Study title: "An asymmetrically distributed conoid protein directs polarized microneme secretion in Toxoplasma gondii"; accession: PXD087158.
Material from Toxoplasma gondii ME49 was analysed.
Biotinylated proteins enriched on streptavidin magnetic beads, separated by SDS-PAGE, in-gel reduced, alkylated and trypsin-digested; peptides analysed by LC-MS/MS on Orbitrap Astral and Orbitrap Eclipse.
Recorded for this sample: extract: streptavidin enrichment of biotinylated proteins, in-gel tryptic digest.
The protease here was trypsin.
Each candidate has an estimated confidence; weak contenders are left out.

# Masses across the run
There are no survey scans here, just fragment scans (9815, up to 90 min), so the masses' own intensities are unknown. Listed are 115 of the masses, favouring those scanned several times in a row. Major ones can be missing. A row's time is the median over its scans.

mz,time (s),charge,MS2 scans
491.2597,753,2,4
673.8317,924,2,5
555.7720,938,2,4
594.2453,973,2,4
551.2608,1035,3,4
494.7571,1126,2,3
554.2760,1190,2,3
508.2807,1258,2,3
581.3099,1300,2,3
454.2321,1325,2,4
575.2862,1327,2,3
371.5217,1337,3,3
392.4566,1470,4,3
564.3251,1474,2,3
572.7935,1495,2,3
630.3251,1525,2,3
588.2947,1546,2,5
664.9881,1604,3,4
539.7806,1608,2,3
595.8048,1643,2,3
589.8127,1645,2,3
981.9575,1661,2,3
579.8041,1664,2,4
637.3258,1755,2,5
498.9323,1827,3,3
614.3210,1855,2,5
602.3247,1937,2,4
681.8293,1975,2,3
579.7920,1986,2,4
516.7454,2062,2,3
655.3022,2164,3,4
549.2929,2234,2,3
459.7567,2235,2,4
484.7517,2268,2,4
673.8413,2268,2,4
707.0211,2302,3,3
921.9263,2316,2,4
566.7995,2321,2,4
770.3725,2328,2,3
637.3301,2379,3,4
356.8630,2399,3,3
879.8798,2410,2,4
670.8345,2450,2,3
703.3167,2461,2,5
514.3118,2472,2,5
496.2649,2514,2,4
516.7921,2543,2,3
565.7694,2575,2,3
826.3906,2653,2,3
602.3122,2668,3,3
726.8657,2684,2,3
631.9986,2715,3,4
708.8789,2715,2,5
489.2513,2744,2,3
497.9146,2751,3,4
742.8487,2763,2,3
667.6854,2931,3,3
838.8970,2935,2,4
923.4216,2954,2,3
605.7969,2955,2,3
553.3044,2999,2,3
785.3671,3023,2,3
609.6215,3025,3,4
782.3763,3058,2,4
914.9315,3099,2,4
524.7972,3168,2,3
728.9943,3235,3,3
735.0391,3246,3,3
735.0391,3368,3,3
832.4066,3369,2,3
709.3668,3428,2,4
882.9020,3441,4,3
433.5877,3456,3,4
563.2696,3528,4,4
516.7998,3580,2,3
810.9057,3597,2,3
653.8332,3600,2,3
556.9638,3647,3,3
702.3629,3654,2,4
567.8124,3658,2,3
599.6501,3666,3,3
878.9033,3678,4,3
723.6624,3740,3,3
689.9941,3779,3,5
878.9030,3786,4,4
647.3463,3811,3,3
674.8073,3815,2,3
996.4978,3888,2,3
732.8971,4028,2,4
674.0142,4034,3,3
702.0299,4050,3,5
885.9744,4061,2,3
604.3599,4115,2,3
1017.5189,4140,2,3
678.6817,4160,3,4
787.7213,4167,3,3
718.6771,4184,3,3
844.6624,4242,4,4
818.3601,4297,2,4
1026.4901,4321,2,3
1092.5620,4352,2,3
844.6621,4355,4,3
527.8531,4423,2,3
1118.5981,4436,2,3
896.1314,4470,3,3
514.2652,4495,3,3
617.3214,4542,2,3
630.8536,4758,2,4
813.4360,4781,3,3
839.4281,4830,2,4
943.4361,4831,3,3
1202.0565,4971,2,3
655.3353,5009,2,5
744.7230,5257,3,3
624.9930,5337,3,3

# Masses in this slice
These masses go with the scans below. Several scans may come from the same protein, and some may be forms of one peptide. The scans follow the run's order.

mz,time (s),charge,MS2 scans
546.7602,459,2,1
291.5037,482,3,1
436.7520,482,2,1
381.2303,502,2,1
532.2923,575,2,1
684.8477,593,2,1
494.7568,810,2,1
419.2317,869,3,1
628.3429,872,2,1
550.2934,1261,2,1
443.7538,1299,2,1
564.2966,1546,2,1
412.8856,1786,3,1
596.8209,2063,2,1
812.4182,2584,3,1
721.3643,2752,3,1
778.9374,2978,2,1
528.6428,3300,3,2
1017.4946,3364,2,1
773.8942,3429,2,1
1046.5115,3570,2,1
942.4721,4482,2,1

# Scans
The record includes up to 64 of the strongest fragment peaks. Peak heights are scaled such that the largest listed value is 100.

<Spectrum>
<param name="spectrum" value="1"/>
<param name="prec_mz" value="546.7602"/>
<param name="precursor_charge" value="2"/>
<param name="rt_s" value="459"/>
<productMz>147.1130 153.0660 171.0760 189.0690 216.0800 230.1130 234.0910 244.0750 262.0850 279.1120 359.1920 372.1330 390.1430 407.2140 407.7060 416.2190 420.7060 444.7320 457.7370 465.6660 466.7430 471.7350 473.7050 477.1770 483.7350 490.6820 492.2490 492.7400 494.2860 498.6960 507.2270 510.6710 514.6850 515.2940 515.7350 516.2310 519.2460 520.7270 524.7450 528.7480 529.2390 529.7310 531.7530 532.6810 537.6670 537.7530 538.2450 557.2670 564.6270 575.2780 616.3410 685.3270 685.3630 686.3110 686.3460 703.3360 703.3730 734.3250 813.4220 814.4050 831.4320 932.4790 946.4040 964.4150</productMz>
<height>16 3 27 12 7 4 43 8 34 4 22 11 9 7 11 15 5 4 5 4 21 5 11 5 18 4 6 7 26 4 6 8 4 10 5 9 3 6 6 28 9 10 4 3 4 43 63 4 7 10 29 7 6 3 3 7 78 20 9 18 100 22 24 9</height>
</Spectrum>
Best match: C(cam)TQSTRPDK (0.99)
Interpreted peaks:
y1 147.1130
y3 359.1920
y4 515.2940
y5 616.3410
y6 703.3730
y7 831.4320
y7++ 416.2190
y8 932.4790
y8++ 466.7430
b2 262.0850
b3 390.1430
b4 477.1770
b6 734.3250
b8 946.4040
b8++ 473.7050
y6-H2O 685.3630
y6-NH3 686.3460
y7-H2O 813.4220
y7-NH3 814.4050
y7-H2O++ 407.2140
y7-NH3++ 407.7060
y8-H2O++ 457.7370
b2-H2O 244.0750
b3-H2O 372.1330
a2 234.0910
prec-H2O++ 537.7530
prec-NH3++ 538.2450
internal TQ 230.1130

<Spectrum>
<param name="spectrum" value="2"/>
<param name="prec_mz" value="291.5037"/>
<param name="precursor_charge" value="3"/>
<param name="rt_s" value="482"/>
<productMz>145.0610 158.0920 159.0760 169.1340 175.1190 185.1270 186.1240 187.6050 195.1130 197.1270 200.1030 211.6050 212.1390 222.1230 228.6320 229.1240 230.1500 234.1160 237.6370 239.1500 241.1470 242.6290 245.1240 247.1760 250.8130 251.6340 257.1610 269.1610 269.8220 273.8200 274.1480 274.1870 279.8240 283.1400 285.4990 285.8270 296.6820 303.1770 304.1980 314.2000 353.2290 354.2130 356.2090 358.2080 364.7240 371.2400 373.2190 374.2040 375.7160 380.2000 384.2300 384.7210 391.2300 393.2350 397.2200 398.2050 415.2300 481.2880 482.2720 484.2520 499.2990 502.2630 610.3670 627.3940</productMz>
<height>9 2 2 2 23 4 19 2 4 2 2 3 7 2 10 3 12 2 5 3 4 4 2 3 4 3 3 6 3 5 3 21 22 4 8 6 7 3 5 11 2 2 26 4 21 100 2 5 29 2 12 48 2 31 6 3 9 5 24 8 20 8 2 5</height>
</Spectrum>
Best match: SGTKQPVR (0.99)
Interpreted peaks:
y1 175.1190
y2 274.1870
y3 371.2400
y3++ 186.1240
y4 499.2990
y5 627.3940
y5++ 314.2000
y6++ 364.7240
y7++ 393.2350
b2 145.0610
b4 374.2040
b4++ 187.6050
b5 502.2630
b5++ 251.6340
y1-NH3 158.0920
y2-NH3 257.1610
y3-H2O 353.2290
y3-NH3 354.2130
y4-H2O 481.2880
y4-NH3 482.2720
y5-NH3 610.3670
y6-NH3++ 356.2090
y7-H2O++ 384.2300
y7-NH3++ 384.7210
b5-H2O 484.2520
b5-H2O++ 242.6290
prec-H2O+++ 285.4990
prec-NH3+++ 285.8270
internal GT 159.0760
internal PV-CO 169.1340
internal PV 197.1270
internal TK-H2O 212.1390
internal TK 230.1500
internal TKQ 358.2080
internal GTKQ 415.2300

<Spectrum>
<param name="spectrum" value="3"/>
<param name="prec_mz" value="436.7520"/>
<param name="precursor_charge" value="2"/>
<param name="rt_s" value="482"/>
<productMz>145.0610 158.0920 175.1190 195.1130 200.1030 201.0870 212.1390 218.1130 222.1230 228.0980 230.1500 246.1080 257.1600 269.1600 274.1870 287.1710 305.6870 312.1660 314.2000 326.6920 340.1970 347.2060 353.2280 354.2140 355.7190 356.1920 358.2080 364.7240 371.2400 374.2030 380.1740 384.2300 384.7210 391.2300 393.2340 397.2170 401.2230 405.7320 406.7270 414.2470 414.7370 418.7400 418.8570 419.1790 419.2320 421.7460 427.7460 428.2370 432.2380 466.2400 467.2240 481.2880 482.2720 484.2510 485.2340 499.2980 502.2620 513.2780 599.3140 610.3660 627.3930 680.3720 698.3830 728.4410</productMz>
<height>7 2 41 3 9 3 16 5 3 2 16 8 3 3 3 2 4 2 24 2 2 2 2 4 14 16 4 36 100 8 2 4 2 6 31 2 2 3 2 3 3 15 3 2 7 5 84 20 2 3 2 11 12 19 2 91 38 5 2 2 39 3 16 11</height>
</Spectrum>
The same neutral mass as scan 2, in a different charge state and at about the same time. Shared peaks include that scan's y1, y2, y3, y4, y5, y5++, y6++ and y7++.
Best match: SGTKQPVR (0.99)
Interpreted peaks:
y1 175.1190
y2 274.1870
y3 371.2400
y4 499.2980
y5 627.3930
y5++ 314.2000
y6 728.4410
y6++ 364.7240
y7++ 393.2340
b2 145.0610
b3 246.1080
b4 374.2030
b5 502.2620
b6 599.3140
b7 698.3830
y1-NH3 158.0920
y2-NH3 257.1600
y3-H2O 353.2280
y3-NH3 354.2140
y4-H2O 481.2880
y4-NH3 482.2720
y5-NH3 610.3660
y5-NH3++ 305.6870
y6-H2O++ 355.7190
y7-H2O++ 384.2300
y7-NH3++ 384.7210
b3-H2O 228.0980
b4-H2O 356.1920
b5-H2O 484.2510
b5-NH3 485.2340
b7-H2O 680.3720
a3 218.1130
prec-H2O++ 427.7460
prec-NH3++ 428.2370
internal TK-H2O 212.1390
internal TK 230.1500
internal GTK-H2O 269.1600
internal GTK 287.1710
internal TKQ-H2O 340.1970
internal TKQ 358.2080

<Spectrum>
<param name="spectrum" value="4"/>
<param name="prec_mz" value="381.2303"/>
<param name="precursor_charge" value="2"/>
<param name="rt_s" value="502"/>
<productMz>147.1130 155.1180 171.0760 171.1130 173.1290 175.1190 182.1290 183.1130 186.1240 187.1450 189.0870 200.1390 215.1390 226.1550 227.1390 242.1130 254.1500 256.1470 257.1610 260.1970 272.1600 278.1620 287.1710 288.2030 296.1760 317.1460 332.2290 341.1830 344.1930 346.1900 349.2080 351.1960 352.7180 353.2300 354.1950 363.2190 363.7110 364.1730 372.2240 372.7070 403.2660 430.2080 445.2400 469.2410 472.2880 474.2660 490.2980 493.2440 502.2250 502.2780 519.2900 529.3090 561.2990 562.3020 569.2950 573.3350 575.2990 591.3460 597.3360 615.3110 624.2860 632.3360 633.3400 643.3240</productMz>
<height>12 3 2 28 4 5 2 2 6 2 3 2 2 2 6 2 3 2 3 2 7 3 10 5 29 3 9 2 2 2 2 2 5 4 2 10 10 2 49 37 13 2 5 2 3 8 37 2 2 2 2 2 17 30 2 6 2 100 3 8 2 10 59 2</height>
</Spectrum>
Best match: GLTSAGKK (0.99)
Interpreted peaks:
y1 147.1130
y3 332.2290
y4 403.2660
y5 490.2980
y6 591.3460
y6++ 296.1760
y7++ 352.7180
b2 171.1130
b3 272.1600
y5-H2O 472.2880
y6-H2O 573.3350
y6-H2O++ 287.1710
b3-H2O 254.1500
b4-H2O 341.1830
b6-H2O 469.2410
b7-H2O 597.3360
prec-H2O++ 372.2240
internal TS-H2O 171.0760
internal GK 186.1240
internal LT-CO 187.1450
internal TS 189.0870
internal LT 215.1390
internal AGK 257.1610
internal TSAG 317.1460
internal SAGK 344.1930

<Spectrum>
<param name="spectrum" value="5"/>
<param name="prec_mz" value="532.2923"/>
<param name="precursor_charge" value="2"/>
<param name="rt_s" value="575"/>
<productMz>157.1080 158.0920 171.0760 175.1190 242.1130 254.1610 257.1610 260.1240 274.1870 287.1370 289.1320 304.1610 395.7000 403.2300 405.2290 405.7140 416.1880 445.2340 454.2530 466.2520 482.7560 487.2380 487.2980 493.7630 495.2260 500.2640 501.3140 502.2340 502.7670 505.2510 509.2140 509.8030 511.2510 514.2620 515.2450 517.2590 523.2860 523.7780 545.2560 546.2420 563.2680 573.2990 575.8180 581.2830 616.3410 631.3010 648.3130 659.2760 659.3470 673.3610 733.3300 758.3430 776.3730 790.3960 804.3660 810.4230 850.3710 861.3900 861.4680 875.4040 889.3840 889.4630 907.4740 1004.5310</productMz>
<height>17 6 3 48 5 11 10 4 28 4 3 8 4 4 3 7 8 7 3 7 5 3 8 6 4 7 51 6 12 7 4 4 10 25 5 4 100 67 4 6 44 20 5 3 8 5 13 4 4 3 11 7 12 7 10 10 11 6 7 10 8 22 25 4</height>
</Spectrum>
Best match: RPHGN(deam)GGIVR (0.99)
Interpreted peaks:
y1 175.1190
y2 274.1870
y5 501.3140
y6 616.3410
y7 673.3610
y8 810.4230
y8++ 405.7140
y9 907.4740
b2 254.1610
b5 563.2680
b8 790.3960
b8++ 395.7000
b9 889.4630
b9++ 445.2340
y1-H2O 157.1080
y1-NH3 158.0920
y2-NH3 257.1610
b5-H2O 545.2560
b5-NH3 546.2420
a9 861.4680
prec-H2O++ 523.2860
prec-NH3++ 523.7780

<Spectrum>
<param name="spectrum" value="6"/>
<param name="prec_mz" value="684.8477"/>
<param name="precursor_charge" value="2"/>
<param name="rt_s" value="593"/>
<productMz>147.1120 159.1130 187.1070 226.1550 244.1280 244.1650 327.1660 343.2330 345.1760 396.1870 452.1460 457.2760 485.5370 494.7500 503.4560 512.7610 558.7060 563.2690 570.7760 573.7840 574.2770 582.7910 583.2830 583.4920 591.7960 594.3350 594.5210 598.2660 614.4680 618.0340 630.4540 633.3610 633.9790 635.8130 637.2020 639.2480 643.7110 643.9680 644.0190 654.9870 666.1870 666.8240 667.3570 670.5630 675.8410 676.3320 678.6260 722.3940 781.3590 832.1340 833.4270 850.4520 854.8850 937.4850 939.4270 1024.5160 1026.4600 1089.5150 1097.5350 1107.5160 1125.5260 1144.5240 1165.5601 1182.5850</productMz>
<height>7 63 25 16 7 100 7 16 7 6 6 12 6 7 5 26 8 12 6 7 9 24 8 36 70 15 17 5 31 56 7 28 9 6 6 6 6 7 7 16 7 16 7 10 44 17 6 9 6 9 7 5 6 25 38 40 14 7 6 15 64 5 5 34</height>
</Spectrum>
Best match: SVGTSSQQHNVPK (0.99)
Interpreted peaks:
y1 147.1120
y2 244.1650
y3 343.2330
y4 457.2760
y5 594.3350
y6 722.3940
y7 850.4520
y8 937.4850
y9 1024.5160
y9++ 512.7610
y11 1182.5850
y11++ 591.7960
b2 187.1070
b3 244.1280
b4 345.1760
b10 1026.4600
b11 1125.5260
b11++ 563.2690
y2-H2O 226.1550
y7-NH3 833.4270
y11-NH3 1165.5601
y11-H2O++ 582.7910
y11-NH3++ 583.2830
b4-H2O 327.1660
b11-H2O 1107.5160
a2 159.1130
a11 1097.5350
prec-H2O++ 675.8410
prec-NH3++ 676.3320

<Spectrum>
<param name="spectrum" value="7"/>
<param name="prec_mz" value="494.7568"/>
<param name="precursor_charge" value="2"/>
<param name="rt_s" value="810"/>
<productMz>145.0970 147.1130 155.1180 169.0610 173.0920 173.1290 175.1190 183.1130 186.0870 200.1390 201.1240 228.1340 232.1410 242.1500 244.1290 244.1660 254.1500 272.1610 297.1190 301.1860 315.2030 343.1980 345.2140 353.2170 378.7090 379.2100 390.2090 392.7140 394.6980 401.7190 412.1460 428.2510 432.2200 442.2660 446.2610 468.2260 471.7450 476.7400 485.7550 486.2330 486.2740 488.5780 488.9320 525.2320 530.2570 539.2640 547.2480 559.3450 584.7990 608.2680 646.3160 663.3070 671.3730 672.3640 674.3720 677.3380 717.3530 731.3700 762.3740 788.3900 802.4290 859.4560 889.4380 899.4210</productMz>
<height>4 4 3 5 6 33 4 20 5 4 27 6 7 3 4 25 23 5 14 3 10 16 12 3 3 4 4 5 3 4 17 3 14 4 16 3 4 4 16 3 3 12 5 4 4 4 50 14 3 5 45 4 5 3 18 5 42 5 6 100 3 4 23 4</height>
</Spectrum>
Best match: VTAAVDAEGR (0.99)
Interpreted peaks:
y1 175.1190
y2 232.1410
y4 432.2200
y5 547.2480
y6 646.3160
y7 717.3530
y8 788.3900
y8++ 394.6980
y9 889.4380
b2 201.1240
b3 272.1610
b4 343.1980
b5 442.2660
b2-H2O 183.1130
b3-H2O 254.1500
a2 173.1290
a3 244.1660
a4 315.2030
prec-H2O++ 485.7550
internal TA-CO 145.0970
internal TA 173.0920
internal AAV 242.1500
internal TAA 244.1290

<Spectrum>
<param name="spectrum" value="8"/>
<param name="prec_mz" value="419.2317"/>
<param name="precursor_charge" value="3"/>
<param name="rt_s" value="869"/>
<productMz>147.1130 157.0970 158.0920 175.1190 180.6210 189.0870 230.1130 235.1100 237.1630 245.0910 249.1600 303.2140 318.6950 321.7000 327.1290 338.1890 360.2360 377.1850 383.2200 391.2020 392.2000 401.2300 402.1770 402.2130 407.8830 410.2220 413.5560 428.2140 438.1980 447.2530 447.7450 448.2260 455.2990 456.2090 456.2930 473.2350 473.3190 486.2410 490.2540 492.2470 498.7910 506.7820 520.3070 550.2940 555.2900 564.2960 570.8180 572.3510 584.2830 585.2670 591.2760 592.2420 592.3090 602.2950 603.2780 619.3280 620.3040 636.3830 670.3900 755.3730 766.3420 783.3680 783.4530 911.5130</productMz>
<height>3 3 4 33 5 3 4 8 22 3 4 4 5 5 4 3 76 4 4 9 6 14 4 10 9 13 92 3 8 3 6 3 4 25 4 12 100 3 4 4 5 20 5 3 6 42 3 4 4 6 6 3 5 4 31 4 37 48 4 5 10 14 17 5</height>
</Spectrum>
Best match: KDTQFYLGKR (0.99)
Interpreted peaks:
y1 175.1190
y2 303.2140
y3 360.2360
y3++ 180.6210
y4 473.3190
y4++ 237.1630
y5 636.3830
y5++ 318.6950
y6 783.4530
y7 911.5130
y8++ 506.7820
y8+++ 338.1890
y9++ 564.2960
b4 473.2350
b5 620.3040
b6 783.3680
y1-NH3 158.0920
y4-NH3 456.2930
y7-NH3++ 447.7450
y9-H2O++ 555.2900
b4-NH3 456.2090
b5-H2O 602.2950
b5-NH3 603.2780
b6-NH3 766.3420
a5 592.3090
a6 755.3730
prec-NH3+++ 413.5560
internal TQ 230.1130
internal TQF 377.1850

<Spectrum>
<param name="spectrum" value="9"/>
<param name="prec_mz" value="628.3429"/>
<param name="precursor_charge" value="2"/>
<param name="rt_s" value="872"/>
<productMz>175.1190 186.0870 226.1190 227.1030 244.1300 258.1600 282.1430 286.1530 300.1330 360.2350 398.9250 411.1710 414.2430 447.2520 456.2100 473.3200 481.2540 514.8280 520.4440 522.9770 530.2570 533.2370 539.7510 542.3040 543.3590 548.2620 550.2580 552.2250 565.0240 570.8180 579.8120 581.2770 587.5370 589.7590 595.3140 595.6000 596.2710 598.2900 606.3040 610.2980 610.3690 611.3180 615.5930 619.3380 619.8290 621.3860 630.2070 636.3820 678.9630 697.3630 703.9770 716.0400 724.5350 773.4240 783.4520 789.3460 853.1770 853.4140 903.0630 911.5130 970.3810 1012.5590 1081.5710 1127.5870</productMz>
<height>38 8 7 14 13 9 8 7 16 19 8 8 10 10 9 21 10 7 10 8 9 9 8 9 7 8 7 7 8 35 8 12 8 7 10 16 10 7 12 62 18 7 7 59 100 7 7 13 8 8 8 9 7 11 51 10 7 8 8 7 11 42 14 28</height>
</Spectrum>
Same neutral mass as scan 8, at another charge and at about the same time. Shared peaks include that scan's y1, y3, y4, y5, y6 and y7.
Best match: KDTQFYLGKR (0.99)
Interpreted peaks:
y1 175.1190
y3 360.2350
y4 473.3200
y5 636.3820
y6 783.4520
y7 911.5130
y8 1012.5590
y9 1127.5870
b2 244.1300
b9 1081.5710
b2-H2O 226.1190
b2-NH3 227.1030
b4-NH3 456.2100
prec-H2O++ 619.3380
prec-NH3++ 619.8290

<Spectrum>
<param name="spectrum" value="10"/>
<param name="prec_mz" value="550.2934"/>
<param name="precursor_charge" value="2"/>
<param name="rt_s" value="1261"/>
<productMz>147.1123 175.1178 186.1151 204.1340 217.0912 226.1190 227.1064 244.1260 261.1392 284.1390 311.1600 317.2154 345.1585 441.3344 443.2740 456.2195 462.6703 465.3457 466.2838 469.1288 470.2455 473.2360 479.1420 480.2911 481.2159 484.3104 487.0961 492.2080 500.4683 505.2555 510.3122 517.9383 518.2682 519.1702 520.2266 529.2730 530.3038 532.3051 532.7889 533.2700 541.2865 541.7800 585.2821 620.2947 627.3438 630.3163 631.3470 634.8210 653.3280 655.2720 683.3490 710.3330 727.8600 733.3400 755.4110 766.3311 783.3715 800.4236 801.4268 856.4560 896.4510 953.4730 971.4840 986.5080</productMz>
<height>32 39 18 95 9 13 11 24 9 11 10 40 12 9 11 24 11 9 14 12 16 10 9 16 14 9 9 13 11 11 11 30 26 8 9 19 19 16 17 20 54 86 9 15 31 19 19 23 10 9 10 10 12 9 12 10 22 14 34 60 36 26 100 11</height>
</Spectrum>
Relative to scan 9, the neutral mass is about 156.10 Da lighter. Shared peaks include scan 9's b2. Shifted by that mass: that scan's y3 to 204.1340 (y2 here), y4 to 317.2154 (y3 here), y5 to 480.2911 (y4 here), y6 to 627.3438 (y5 here), y7 to 755.4110 (y6 here).
Best match: KDTQFYLGK (0.99)
Interpreted peaks:
y1 147.1123
y2 204.1340
y3 317.2154
y4 480.2911
y5 627.3438
y6 755.4110
y7 856.4560
y8 971.4840
b2 244.1260
b4 473.2360
b5 620.2947
b6 783.3715
b7 896.4510
b8 953.4730
b2-H2O 226.1190
b2-NH3 227.1064
b6-NH3 766.3311
prec-H2O++ 541.2865
prec-NH3++ 541.7800
internal DTQF 492.2080

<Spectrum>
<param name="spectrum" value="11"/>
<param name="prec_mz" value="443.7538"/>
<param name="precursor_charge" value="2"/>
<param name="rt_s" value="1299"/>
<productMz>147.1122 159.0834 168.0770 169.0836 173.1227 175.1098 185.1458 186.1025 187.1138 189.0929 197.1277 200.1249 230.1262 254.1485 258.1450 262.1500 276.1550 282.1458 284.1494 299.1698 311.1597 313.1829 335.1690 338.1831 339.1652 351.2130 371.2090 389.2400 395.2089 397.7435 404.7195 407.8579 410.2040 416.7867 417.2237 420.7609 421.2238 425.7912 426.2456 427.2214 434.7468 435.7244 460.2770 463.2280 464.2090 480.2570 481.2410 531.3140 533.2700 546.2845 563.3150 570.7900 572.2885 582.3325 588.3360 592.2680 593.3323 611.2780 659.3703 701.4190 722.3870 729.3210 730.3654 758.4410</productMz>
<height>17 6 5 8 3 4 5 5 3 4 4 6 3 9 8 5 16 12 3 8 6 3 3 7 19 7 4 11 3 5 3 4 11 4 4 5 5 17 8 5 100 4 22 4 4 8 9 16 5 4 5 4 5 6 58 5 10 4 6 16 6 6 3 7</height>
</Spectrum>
Best match: QGLGAALEK (0.99)
Interpreted peaks:
y1 147.1122
y2 276.1550
y3 389.2400
y4 460.2770
y5 531.3140
y6 588.3360
y7 701.4190
y7++ 351.2130
y8 758.4410
b3 299.1698
y2-H2O 258.1450
y8-NH3++ 371.2090
b2-H2O 168.0770
b3-NH3 282.1458
b4-H2O 338.1831
b4-NH3 339.1652
b5-NH3 410.2040
b6-H2O 480.2570
b6-NH3 481.2410
b8-H2O 722.3870
prec-H2O++ 434.7468

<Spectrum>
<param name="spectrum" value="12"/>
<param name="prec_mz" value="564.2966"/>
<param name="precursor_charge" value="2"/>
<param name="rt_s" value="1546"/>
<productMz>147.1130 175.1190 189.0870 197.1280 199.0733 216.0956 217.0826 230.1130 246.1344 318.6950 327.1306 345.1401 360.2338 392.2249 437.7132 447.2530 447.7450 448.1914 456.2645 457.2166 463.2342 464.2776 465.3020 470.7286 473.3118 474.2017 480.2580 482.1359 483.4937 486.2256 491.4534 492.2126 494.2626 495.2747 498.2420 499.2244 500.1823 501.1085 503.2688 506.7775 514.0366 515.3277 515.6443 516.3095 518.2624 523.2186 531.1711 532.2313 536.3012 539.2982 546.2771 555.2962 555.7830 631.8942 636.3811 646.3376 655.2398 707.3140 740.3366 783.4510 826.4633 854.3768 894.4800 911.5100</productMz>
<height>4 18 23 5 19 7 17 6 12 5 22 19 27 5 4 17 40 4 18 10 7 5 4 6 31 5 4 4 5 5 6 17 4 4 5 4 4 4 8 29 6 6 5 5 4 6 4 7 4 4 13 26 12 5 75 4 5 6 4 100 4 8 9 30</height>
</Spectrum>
Relative to scan 9, this peptide measures about 128.09 Da lighter. The peaks in common include that scan's y1, y3, y4, y5, y6 and y7.
Best match: DTQFYLGKR (0.99)
Interpreted peaks:
y1 175.1190
y3 360.2338
y4 473.3118
y5 636.3811
y5++ 318.6950
y6 783.4510
y6++ 392.2249
y7 911.5100
y7++ 456.2645
y8++ 506.7775
b2 217.0826
b3 345.1401
b4 492.2126
y7-NH3 894.4800
y7-NH3++ 447.7450
b2-H2O 199.0733
b3-H2O 327.1306
b4-H2O 474.2017
a2 189.0870
prec-H2O++ 555.2962
prec-NH3++ 555.7830
internal TQ 230.1130

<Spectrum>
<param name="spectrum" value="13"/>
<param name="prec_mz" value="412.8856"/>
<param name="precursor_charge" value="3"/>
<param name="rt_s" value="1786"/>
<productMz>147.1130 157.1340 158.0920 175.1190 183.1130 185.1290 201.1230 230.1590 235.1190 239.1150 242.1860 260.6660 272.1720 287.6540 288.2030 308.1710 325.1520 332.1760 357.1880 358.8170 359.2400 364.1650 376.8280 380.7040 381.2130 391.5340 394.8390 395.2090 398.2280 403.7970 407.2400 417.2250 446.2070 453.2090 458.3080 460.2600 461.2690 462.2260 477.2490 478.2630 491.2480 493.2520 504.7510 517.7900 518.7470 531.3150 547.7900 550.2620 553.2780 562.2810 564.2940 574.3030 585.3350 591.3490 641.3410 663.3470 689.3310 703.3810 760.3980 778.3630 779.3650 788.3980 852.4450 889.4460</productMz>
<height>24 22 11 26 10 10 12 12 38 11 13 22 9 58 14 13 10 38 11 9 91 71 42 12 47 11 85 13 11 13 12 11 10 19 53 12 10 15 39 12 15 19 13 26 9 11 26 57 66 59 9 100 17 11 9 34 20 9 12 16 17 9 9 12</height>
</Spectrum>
Best match: LPHTVDPLC(cam)GK (0.99)
Interpreted peaks:
y1 147.1130
y3 364.1650
y4 477.2490
y5 574.3030
y5++ 287.6540
y6 689.3310
y7 788.3980
y8 889.4460
y10++ 562.2810
b6 663.3470
b6++ 332.1760
b7 760.3980
b7++ 380.7040
y9-H2O++ 504.7510
y10-H2O++ 553.2780
internal HTVD 453.2090
internal PHTVD 550.2620

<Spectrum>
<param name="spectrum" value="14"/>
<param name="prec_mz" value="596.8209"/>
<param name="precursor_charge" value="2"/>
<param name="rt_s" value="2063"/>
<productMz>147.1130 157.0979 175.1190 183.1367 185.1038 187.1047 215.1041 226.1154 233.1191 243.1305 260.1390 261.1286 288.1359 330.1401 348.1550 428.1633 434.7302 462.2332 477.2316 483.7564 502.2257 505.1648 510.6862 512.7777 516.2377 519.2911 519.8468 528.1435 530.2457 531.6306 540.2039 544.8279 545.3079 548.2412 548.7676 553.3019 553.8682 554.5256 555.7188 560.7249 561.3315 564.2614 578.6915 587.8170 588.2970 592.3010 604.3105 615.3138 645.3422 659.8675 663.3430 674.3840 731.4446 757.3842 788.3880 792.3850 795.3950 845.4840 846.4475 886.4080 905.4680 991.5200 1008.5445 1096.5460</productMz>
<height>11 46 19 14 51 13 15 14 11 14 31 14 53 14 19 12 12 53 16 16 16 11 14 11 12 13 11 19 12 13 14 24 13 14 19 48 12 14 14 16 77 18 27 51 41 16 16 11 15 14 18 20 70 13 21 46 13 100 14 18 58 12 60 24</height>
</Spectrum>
Best match: SPYNGIVTSVR (0.99)
Interpreted peaks:
y1 175.1190
y5 561.3315
y7 731.4446
y8 845.4840
y9 1008.5445
y10++ 553.3019
b3 348.1550
y9-NH3 991.5200
b3-H2O 330.1401
a2 157.0979
prec-H2O++ 587.8170

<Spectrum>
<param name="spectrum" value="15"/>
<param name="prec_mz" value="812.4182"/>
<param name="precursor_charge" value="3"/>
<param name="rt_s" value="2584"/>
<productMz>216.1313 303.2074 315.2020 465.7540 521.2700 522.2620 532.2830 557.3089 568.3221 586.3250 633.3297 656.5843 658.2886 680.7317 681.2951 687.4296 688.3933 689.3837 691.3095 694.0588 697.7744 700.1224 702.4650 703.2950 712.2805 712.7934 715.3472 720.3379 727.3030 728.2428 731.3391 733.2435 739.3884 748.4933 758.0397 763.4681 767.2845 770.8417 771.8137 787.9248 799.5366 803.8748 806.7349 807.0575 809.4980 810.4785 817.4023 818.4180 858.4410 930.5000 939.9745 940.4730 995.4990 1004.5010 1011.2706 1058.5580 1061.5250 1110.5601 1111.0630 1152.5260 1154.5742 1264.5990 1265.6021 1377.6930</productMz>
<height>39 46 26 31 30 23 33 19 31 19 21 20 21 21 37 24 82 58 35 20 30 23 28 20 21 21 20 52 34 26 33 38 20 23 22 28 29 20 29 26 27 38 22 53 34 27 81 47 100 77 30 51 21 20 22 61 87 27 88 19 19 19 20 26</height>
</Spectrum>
Best match: SKVNQYPSC(cam)SLLQLEGVNDRK (0.90)
Interpreted peaks:
y4 532.2830
y8 930.5000
y8++ 465.7540
y9 1058.5580
y10++ 586.3250
y15++ 858.4410
y16++ 939.9745
y19++ 1110.5601
b2 216.1313
b3 315.2020
b5 557.3089
b11 1264.5990
b12 1377.6930
y9-NH3++ 521.2700
y17-NH3++ 995.4990
prec-NH3+++ 806.7349
y16++ isotope 940.4730
b11 isotope 1265.6021

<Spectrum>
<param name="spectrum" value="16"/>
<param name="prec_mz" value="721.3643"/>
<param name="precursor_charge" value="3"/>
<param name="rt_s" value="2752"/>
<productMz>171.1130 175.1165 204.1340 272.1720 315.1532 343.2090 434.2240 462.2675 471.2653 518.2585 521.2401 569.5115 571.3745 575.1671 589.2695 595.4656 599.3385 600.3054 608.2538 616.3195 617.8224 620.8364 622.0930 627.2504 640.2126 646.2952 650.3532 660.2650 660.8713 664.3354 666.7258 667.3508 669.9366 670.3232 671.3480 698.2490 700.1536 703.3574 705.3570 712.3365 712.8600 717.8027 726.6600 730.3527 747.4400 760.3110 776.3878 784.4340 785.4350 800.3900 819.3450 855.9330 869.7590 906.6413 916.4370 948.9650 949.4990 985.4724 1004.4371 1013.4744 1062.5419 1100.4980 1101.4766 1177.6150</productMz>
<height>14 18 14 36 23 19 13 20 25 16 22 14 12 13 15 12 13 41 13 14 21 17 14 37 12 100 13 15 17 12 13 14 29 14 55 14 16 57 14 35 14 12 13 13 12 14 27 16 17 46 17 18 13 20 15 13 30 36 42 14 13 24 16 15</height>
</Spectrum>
Best match: KSFVALTSDLDGQEAEQAPR (0.99)
Interpreted peaks:
y1 175.1165
y2 272.1720
y3 343.2090
y4 471.2653
y5 600.3054
y6 671.3480
y7 800.3900
y9 985.4724
y10 1100.4980
b4 462.2675
b7 747.4400
b9 949.4990
b11 1177.6150
b12++ 617.8224

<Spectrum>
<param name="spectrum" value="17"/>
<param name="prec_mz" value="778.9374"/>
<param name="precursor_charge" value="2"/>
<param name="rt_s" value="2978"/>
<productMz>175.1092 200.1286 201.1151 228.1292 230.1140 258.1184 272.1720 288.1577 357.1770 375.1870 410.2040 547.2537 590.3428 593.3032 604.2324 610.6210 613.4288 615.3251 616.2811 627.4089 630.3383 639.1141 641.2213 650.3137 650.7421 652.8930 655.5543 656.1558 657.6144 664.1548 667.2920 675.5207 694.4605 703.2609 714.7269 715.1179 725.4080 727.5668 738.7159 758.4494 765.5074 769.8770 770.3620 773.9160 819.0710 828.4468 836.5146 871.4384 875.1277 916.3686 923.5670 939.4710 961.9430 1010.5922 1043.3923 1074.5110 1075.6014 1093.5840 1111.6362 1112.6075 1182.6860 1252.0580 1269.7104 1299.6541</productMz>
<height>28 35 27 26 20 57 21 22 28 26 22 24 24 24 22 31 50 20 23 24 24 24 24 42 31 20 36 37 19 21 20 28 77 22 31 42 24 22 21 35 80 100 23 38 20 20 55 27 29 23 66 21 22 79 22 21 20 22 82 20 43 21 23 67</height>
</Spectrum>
Best match: SSLSATSSAAPVLLPR (0.99)
Interpreted peaks:
y2 272.1720
y6 694.4605
y7 765.5074
y9 923.5670
y10 1010.5922
y11 1111.6362
y12 1182.6860
y13 1269.7104
b3 288.1577
b4 375.1870
b4-H2O 357.1770
internal SAA 230.1140

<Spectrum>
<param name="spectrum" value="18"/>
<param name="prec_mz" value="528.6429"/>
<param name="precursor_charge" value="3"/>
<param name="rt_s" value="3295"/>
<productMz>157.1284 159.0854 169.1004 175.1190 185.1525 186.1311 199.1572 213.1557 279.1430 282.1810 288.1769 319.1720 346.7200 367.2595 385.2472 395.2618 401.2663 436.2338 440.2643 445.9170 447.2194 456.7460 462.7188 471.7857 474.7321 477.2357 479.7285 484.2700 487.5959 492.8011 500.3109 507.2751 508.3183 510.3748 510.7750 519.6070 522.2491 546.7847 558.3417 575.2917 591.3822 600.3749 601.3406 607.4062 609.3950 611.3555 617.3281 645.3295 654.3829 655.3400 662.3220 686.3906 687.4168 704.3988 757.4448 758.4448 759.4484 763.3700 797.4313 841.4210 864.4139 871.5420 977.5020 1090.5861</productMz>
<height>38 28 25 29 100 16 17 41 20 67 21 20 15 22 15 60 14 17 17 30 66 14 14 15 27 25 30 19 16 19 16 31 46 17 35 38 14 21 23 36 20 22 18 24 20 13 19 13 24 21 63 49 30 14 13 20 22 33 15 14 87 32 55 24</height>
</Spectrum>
Best match: LVPALIITTSQQSGR (0.99)
Interpreted peaks:
y1 175.1190
y3 319.1720
y5 575.2917
y6 662.3220
y7 763.3700
y8 864.4139
y9 977.5020
y10 1090.5861
y13++ 686.3906
y5-H2O++ 279.1430
internal PAL 282.1810
internal PALIIT 609.3950

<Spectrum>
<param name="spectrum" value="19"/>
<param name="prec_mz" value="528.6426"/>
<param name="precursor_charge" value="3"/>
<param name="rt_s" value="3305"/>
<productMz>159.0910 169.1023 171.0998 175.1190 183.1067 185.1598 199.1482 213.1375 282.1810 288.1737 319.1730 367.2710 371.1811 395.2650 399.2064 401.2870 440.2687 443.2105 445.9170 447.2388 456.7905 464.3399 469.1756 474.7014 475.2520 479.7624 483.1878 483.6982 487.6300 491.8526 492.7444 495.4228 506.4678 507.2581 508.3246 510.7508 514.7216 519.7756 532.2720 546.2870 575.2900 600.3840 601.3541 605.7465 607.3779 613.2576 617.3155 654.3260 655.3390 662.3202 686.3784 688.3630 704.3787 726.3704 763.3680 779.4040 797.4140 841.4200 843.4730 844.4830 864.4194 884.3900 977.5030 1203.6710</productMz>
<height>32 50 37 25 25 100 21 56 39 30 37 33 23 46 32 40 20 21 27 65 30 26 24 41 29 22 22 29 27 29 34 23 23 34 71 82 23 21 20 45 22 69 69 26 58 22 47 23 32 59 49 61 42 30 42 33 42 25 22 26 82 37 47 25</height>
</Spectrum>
Same precursor as scan 18 and at about the same time. Recurring here: that scan's y1, y3, y5, y6, y7, y8, y9 and y13++.
Best match: LVPALIITTSQQSGR (0.99)
Interpreted peaks:
y1 175.1190
y3 319.1730
y5 575.2900
y6 662.3202
y7 763.3680
y8 864.4194
y9 977.5030
y11 1203.6710
y13++ 686.3784

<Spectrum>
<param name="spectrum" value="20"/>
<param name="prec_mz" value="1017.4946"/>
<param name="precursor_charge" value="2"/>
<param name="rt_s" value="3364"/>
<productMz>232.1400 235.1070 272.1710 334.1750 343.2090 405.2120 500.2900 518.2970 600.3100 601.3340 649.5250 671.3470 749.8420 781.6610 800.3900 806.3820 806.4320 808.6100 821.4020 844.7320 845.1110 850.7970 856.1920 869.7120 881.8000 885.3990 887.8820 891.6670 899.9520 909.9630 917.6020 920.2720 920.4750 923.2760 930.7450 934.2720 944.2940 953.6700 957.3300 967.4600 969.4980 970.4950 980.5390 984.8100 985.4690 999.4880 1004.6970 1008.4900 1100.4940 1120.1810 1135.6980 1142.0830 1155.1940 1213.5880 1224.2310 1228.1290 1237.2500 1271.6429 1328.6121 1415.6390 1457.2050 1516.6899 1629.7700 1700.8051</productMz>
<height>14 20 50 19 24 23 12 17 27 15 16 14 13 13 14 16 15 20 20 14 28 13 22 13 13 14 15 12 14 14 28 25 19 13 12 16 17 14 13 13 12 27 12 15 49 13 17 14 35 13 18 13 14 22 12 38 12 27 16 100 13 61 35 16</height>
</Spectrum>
Against scan 16, this peptide measures about 128.10 Da lighter. The peaks in common include scan 16's y2, y3, y5, y6, y7, y9 and y10. Shifted by that mass: that scan's b4 to 334.1750 (b3 here), b9 to 821.4020 (b8 here).
Best match: SFVALTSDLDGQEAEQAPR (0.99)
Interpreted peaks:
y2 272.1710
y3 343.2090
y5 600.3100
y6 671.3470
y7 800.3900
y9 985.4690
y10 1100.4940
y11 1213.5880
y12 1328.6121
y13 1415.6390
y14 1516.6899
y15 1629.7700
y16 1700.8051
b2 235.1070
b3 334.1750
b4 405.2120
b5 518.2970
b8 821.4020
y9-H2O 967.4600
y14-H2O++ 749.8420
y15-H2O++ 806.3820
b5-H2O 500.2900
b6-H2O 601.3340
prec-H2O++ 1008.4900

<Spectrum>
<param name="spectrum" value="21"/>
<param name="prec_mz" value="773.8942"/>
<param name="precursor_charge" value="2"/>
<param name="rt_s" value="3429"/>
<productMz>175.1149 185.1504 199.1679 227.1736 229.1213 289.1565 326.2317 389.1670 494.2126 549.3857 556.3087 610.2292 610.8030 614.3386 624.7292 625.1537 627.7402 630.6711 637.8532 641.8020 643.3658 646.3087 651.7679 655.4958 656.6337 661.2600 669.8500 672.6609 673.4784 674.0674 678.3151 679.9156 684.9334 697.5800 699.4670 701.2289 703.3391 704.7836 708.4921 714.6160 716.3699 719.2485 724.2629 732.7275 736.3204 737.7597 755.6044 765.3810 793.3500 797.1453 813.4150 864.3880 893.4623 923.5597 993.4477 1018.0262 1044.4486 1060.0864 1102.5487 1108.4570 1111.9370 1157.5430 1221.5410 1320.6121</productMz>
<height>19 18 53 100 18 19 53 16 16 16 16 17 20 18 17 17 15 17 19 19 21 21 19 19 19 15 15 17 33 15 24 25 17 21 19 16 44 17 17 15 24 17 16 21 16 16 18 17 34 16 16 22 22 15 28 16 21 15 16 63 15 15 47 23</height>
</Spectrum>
Best match: LLVLDEADEM(ox)LNR (0.99)
Interpreted peaks:
y5 678.3151
y6 793.3500
y7 864.3880
y9 1108.4570
y10 1221.5410
y11 1320.6121
b2 227.1736
y10-CH4SO 1157.5430
prec-NH3++ 765.3810

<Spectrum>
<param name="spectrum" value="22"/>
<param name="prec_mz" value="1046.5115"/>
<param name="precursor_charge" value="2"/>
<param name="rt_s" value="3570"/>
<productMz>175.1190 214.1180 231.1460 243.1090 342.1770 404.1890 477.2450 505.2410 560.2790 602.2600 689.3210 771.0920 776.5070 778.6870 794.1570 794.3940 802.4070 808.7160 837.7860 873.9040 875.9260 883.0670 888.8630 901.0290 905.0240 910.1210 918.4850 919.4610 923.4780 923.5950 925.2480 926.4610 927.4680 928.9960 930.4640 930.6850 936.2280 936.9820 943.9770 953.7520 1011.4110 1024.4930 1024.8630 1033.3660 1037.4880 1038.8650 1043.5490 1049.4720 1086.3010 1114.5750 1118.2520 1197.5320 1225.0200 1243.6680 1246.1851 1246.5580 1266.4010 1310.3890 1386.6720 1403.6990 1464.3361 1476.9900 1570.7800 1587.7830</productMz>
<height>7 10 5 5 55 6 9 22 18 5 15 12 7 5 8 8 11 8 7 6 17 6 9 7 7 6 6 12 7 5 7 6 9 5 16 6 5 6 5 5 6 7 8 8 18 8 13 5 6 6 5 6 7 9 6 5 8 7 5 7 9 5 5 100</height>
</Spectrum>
Best match: VNQYPSC(cam)SLLQLEGVNDR (0.99)
Interpreted peaks:
y1 175.1190
y3 404.1890
y5 560.2790
y7 802.4070
y8 930.4640
y9 1043.5490
y11 1243.6680
y14 1587.7830
y14++ 794.3940
y15++ 875.9260
b2 214.1180
b3 342.1770
b4 505.2410
b6 689.3210
b9 1049.4720
b12 1403.6990
b12-NH3 1386.6720
a4 477.2450
internal NQ 243.1090

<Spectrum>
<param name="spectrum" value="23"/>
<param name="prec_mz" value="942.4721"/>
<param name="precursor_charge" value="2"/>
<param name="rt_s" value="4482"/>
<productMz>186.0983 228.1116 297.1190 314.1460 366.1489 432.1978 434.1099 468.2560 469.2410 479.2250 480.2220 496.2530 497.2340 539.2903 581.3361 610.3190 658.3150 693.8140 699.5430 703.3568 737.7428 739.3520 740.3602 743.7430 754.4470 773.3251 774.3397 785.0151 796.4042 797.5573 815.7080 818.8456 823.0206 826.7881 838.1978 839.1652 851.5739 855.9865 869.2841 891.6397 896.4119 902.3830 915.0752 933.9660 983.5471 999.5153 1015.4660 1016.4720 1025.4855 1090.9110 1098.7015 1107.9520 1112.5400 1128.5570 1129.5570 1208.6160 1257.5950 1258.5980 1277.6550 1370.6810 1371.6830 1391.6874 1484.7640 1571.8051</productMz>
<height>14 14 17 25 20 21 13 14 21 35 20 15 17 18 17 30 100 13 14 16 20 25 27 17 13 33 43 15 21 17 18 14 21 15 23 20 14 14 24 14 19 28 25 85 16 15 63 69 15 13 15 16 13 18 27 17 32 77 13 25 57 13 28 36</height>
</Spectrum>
Best match: QGQSLLEILEDPEREQ (0.90)
Interpreted peaks:
y5 658.3150
y7 902.3830
y8 1015.4660
y9 1128.5570
y10 1257.5950
y11 1370.6810
b3 314.1460
b3-NH3 297.1190
b5-H2O 496.2530
b5-NH3 497.2340
b6-NH3 610.3190
b11-H2O 1208.6160
b14-NH3++ 796.4042
prec-NH3++ 933.9660
y8 isotope 1016.4720

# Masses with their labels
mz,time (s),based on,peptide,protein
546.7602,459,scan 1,C(cam)TQSTRPDK,RPL15
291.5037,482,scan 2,SGTKQPVR,RPL35A
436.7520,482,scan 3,SGTKQPVR,RPL35A
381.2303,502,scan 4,GLTSAGKK,RPL15
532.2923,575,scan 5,RPHGN(deam)GGIVR,RPL35A
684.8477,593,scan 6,SVGTSSQQHNVPK,"Eukaryotic initiation factor-3, subunit 5, putative (A0A125YGE0)"
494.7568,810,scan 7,VTAAVDAEGR,Biotin-requiring enzyme domain-containing protein (S8G9E1)
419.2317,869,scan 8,KDTQFYLGKR,RPL35A
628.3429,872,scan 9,KDTQFYLGKR,RPL35A
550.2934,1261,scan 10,KDTQFYLGK,RPL35A
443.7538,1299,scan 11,QGLGAALEK,"Eukaryotic initiation factor-3, subunit 5, putative (A0A125YGE0)"
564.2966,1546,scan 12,DTQFYLGKR,RPL35A
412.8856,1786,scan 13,LPHTVDPLC(cam)GK,Biotin-requiring enzyme domain-containing protein (S8G9E1)
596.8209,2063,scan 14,SPYNGIVTSVR,Biotin-requiring enzyme domain-containing protein (S8G9E1)
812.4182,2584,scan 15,SKVNQYPSC(cam)SLLQLEGVNDRK,RPL35A
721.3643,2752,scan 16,KSFVALTSDLDGQEAEQAPR,Biotin-requiring enzyme domain-containing protein (S8G9E1)
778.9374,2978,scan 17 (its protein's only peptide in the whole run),SSLSATSSAAPVLLPR,ULK kinase (S8GBH1) (rests on one peptide)
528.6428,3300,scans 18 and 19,LVPALIITTSQQSGR,Biotin-requiring enzyme domain-containing protein (S8G9E1)
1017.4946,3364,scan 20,SFVALTSDLDGQEAEQAPR,Biotin-requiring enzyme domain-containing protein (S8G9E1)
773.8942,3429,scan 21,LLVLDEADEM(ox)LNR,RNA helicase (A0A125YSV6)
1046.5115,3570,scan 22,VNQYPSC(cam)SLLQLEGVNDR,RPL35A
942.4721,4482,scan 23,QGQSLLEILEDPEREQ,Biotin-requiring enzyme domain-containing protein (S8G9E1)

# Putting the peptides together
- Scans 1 and 4: 2 peptides of Ribosomal protein L15 (RPL15, A0A125YX57). These scans cover residues 39-47 and 164-171 of its 205 residues.
- Scans 2, 3, 5, 8, 9, 10, 12, 15 and 22: 7 peptides of Ribosomal protein RPL35A (RPL35A, A0A125YPQ7). These scans cover residues 4-11, 24-53 and 78-87 of its 112 residues.
- Scans 6 and 11: 2 peptides of Eukaryotic initiation factor-3, subunit 5, putative (TGME49_228190, A0A125YGE0). These scans cover residues 8-20 and 257-265 of its 346 residues.
- Scans 7, 13, 14, 16, 18, 19, 20 and 23: 7 peptides of Biotin-requiring enzyme domain-containing protein (TGME49_269600, S8G9E1). These scans cover residues 393-403, 478-497, 594-603, 642-656, 791-801 and 810-825 of its 825 residues.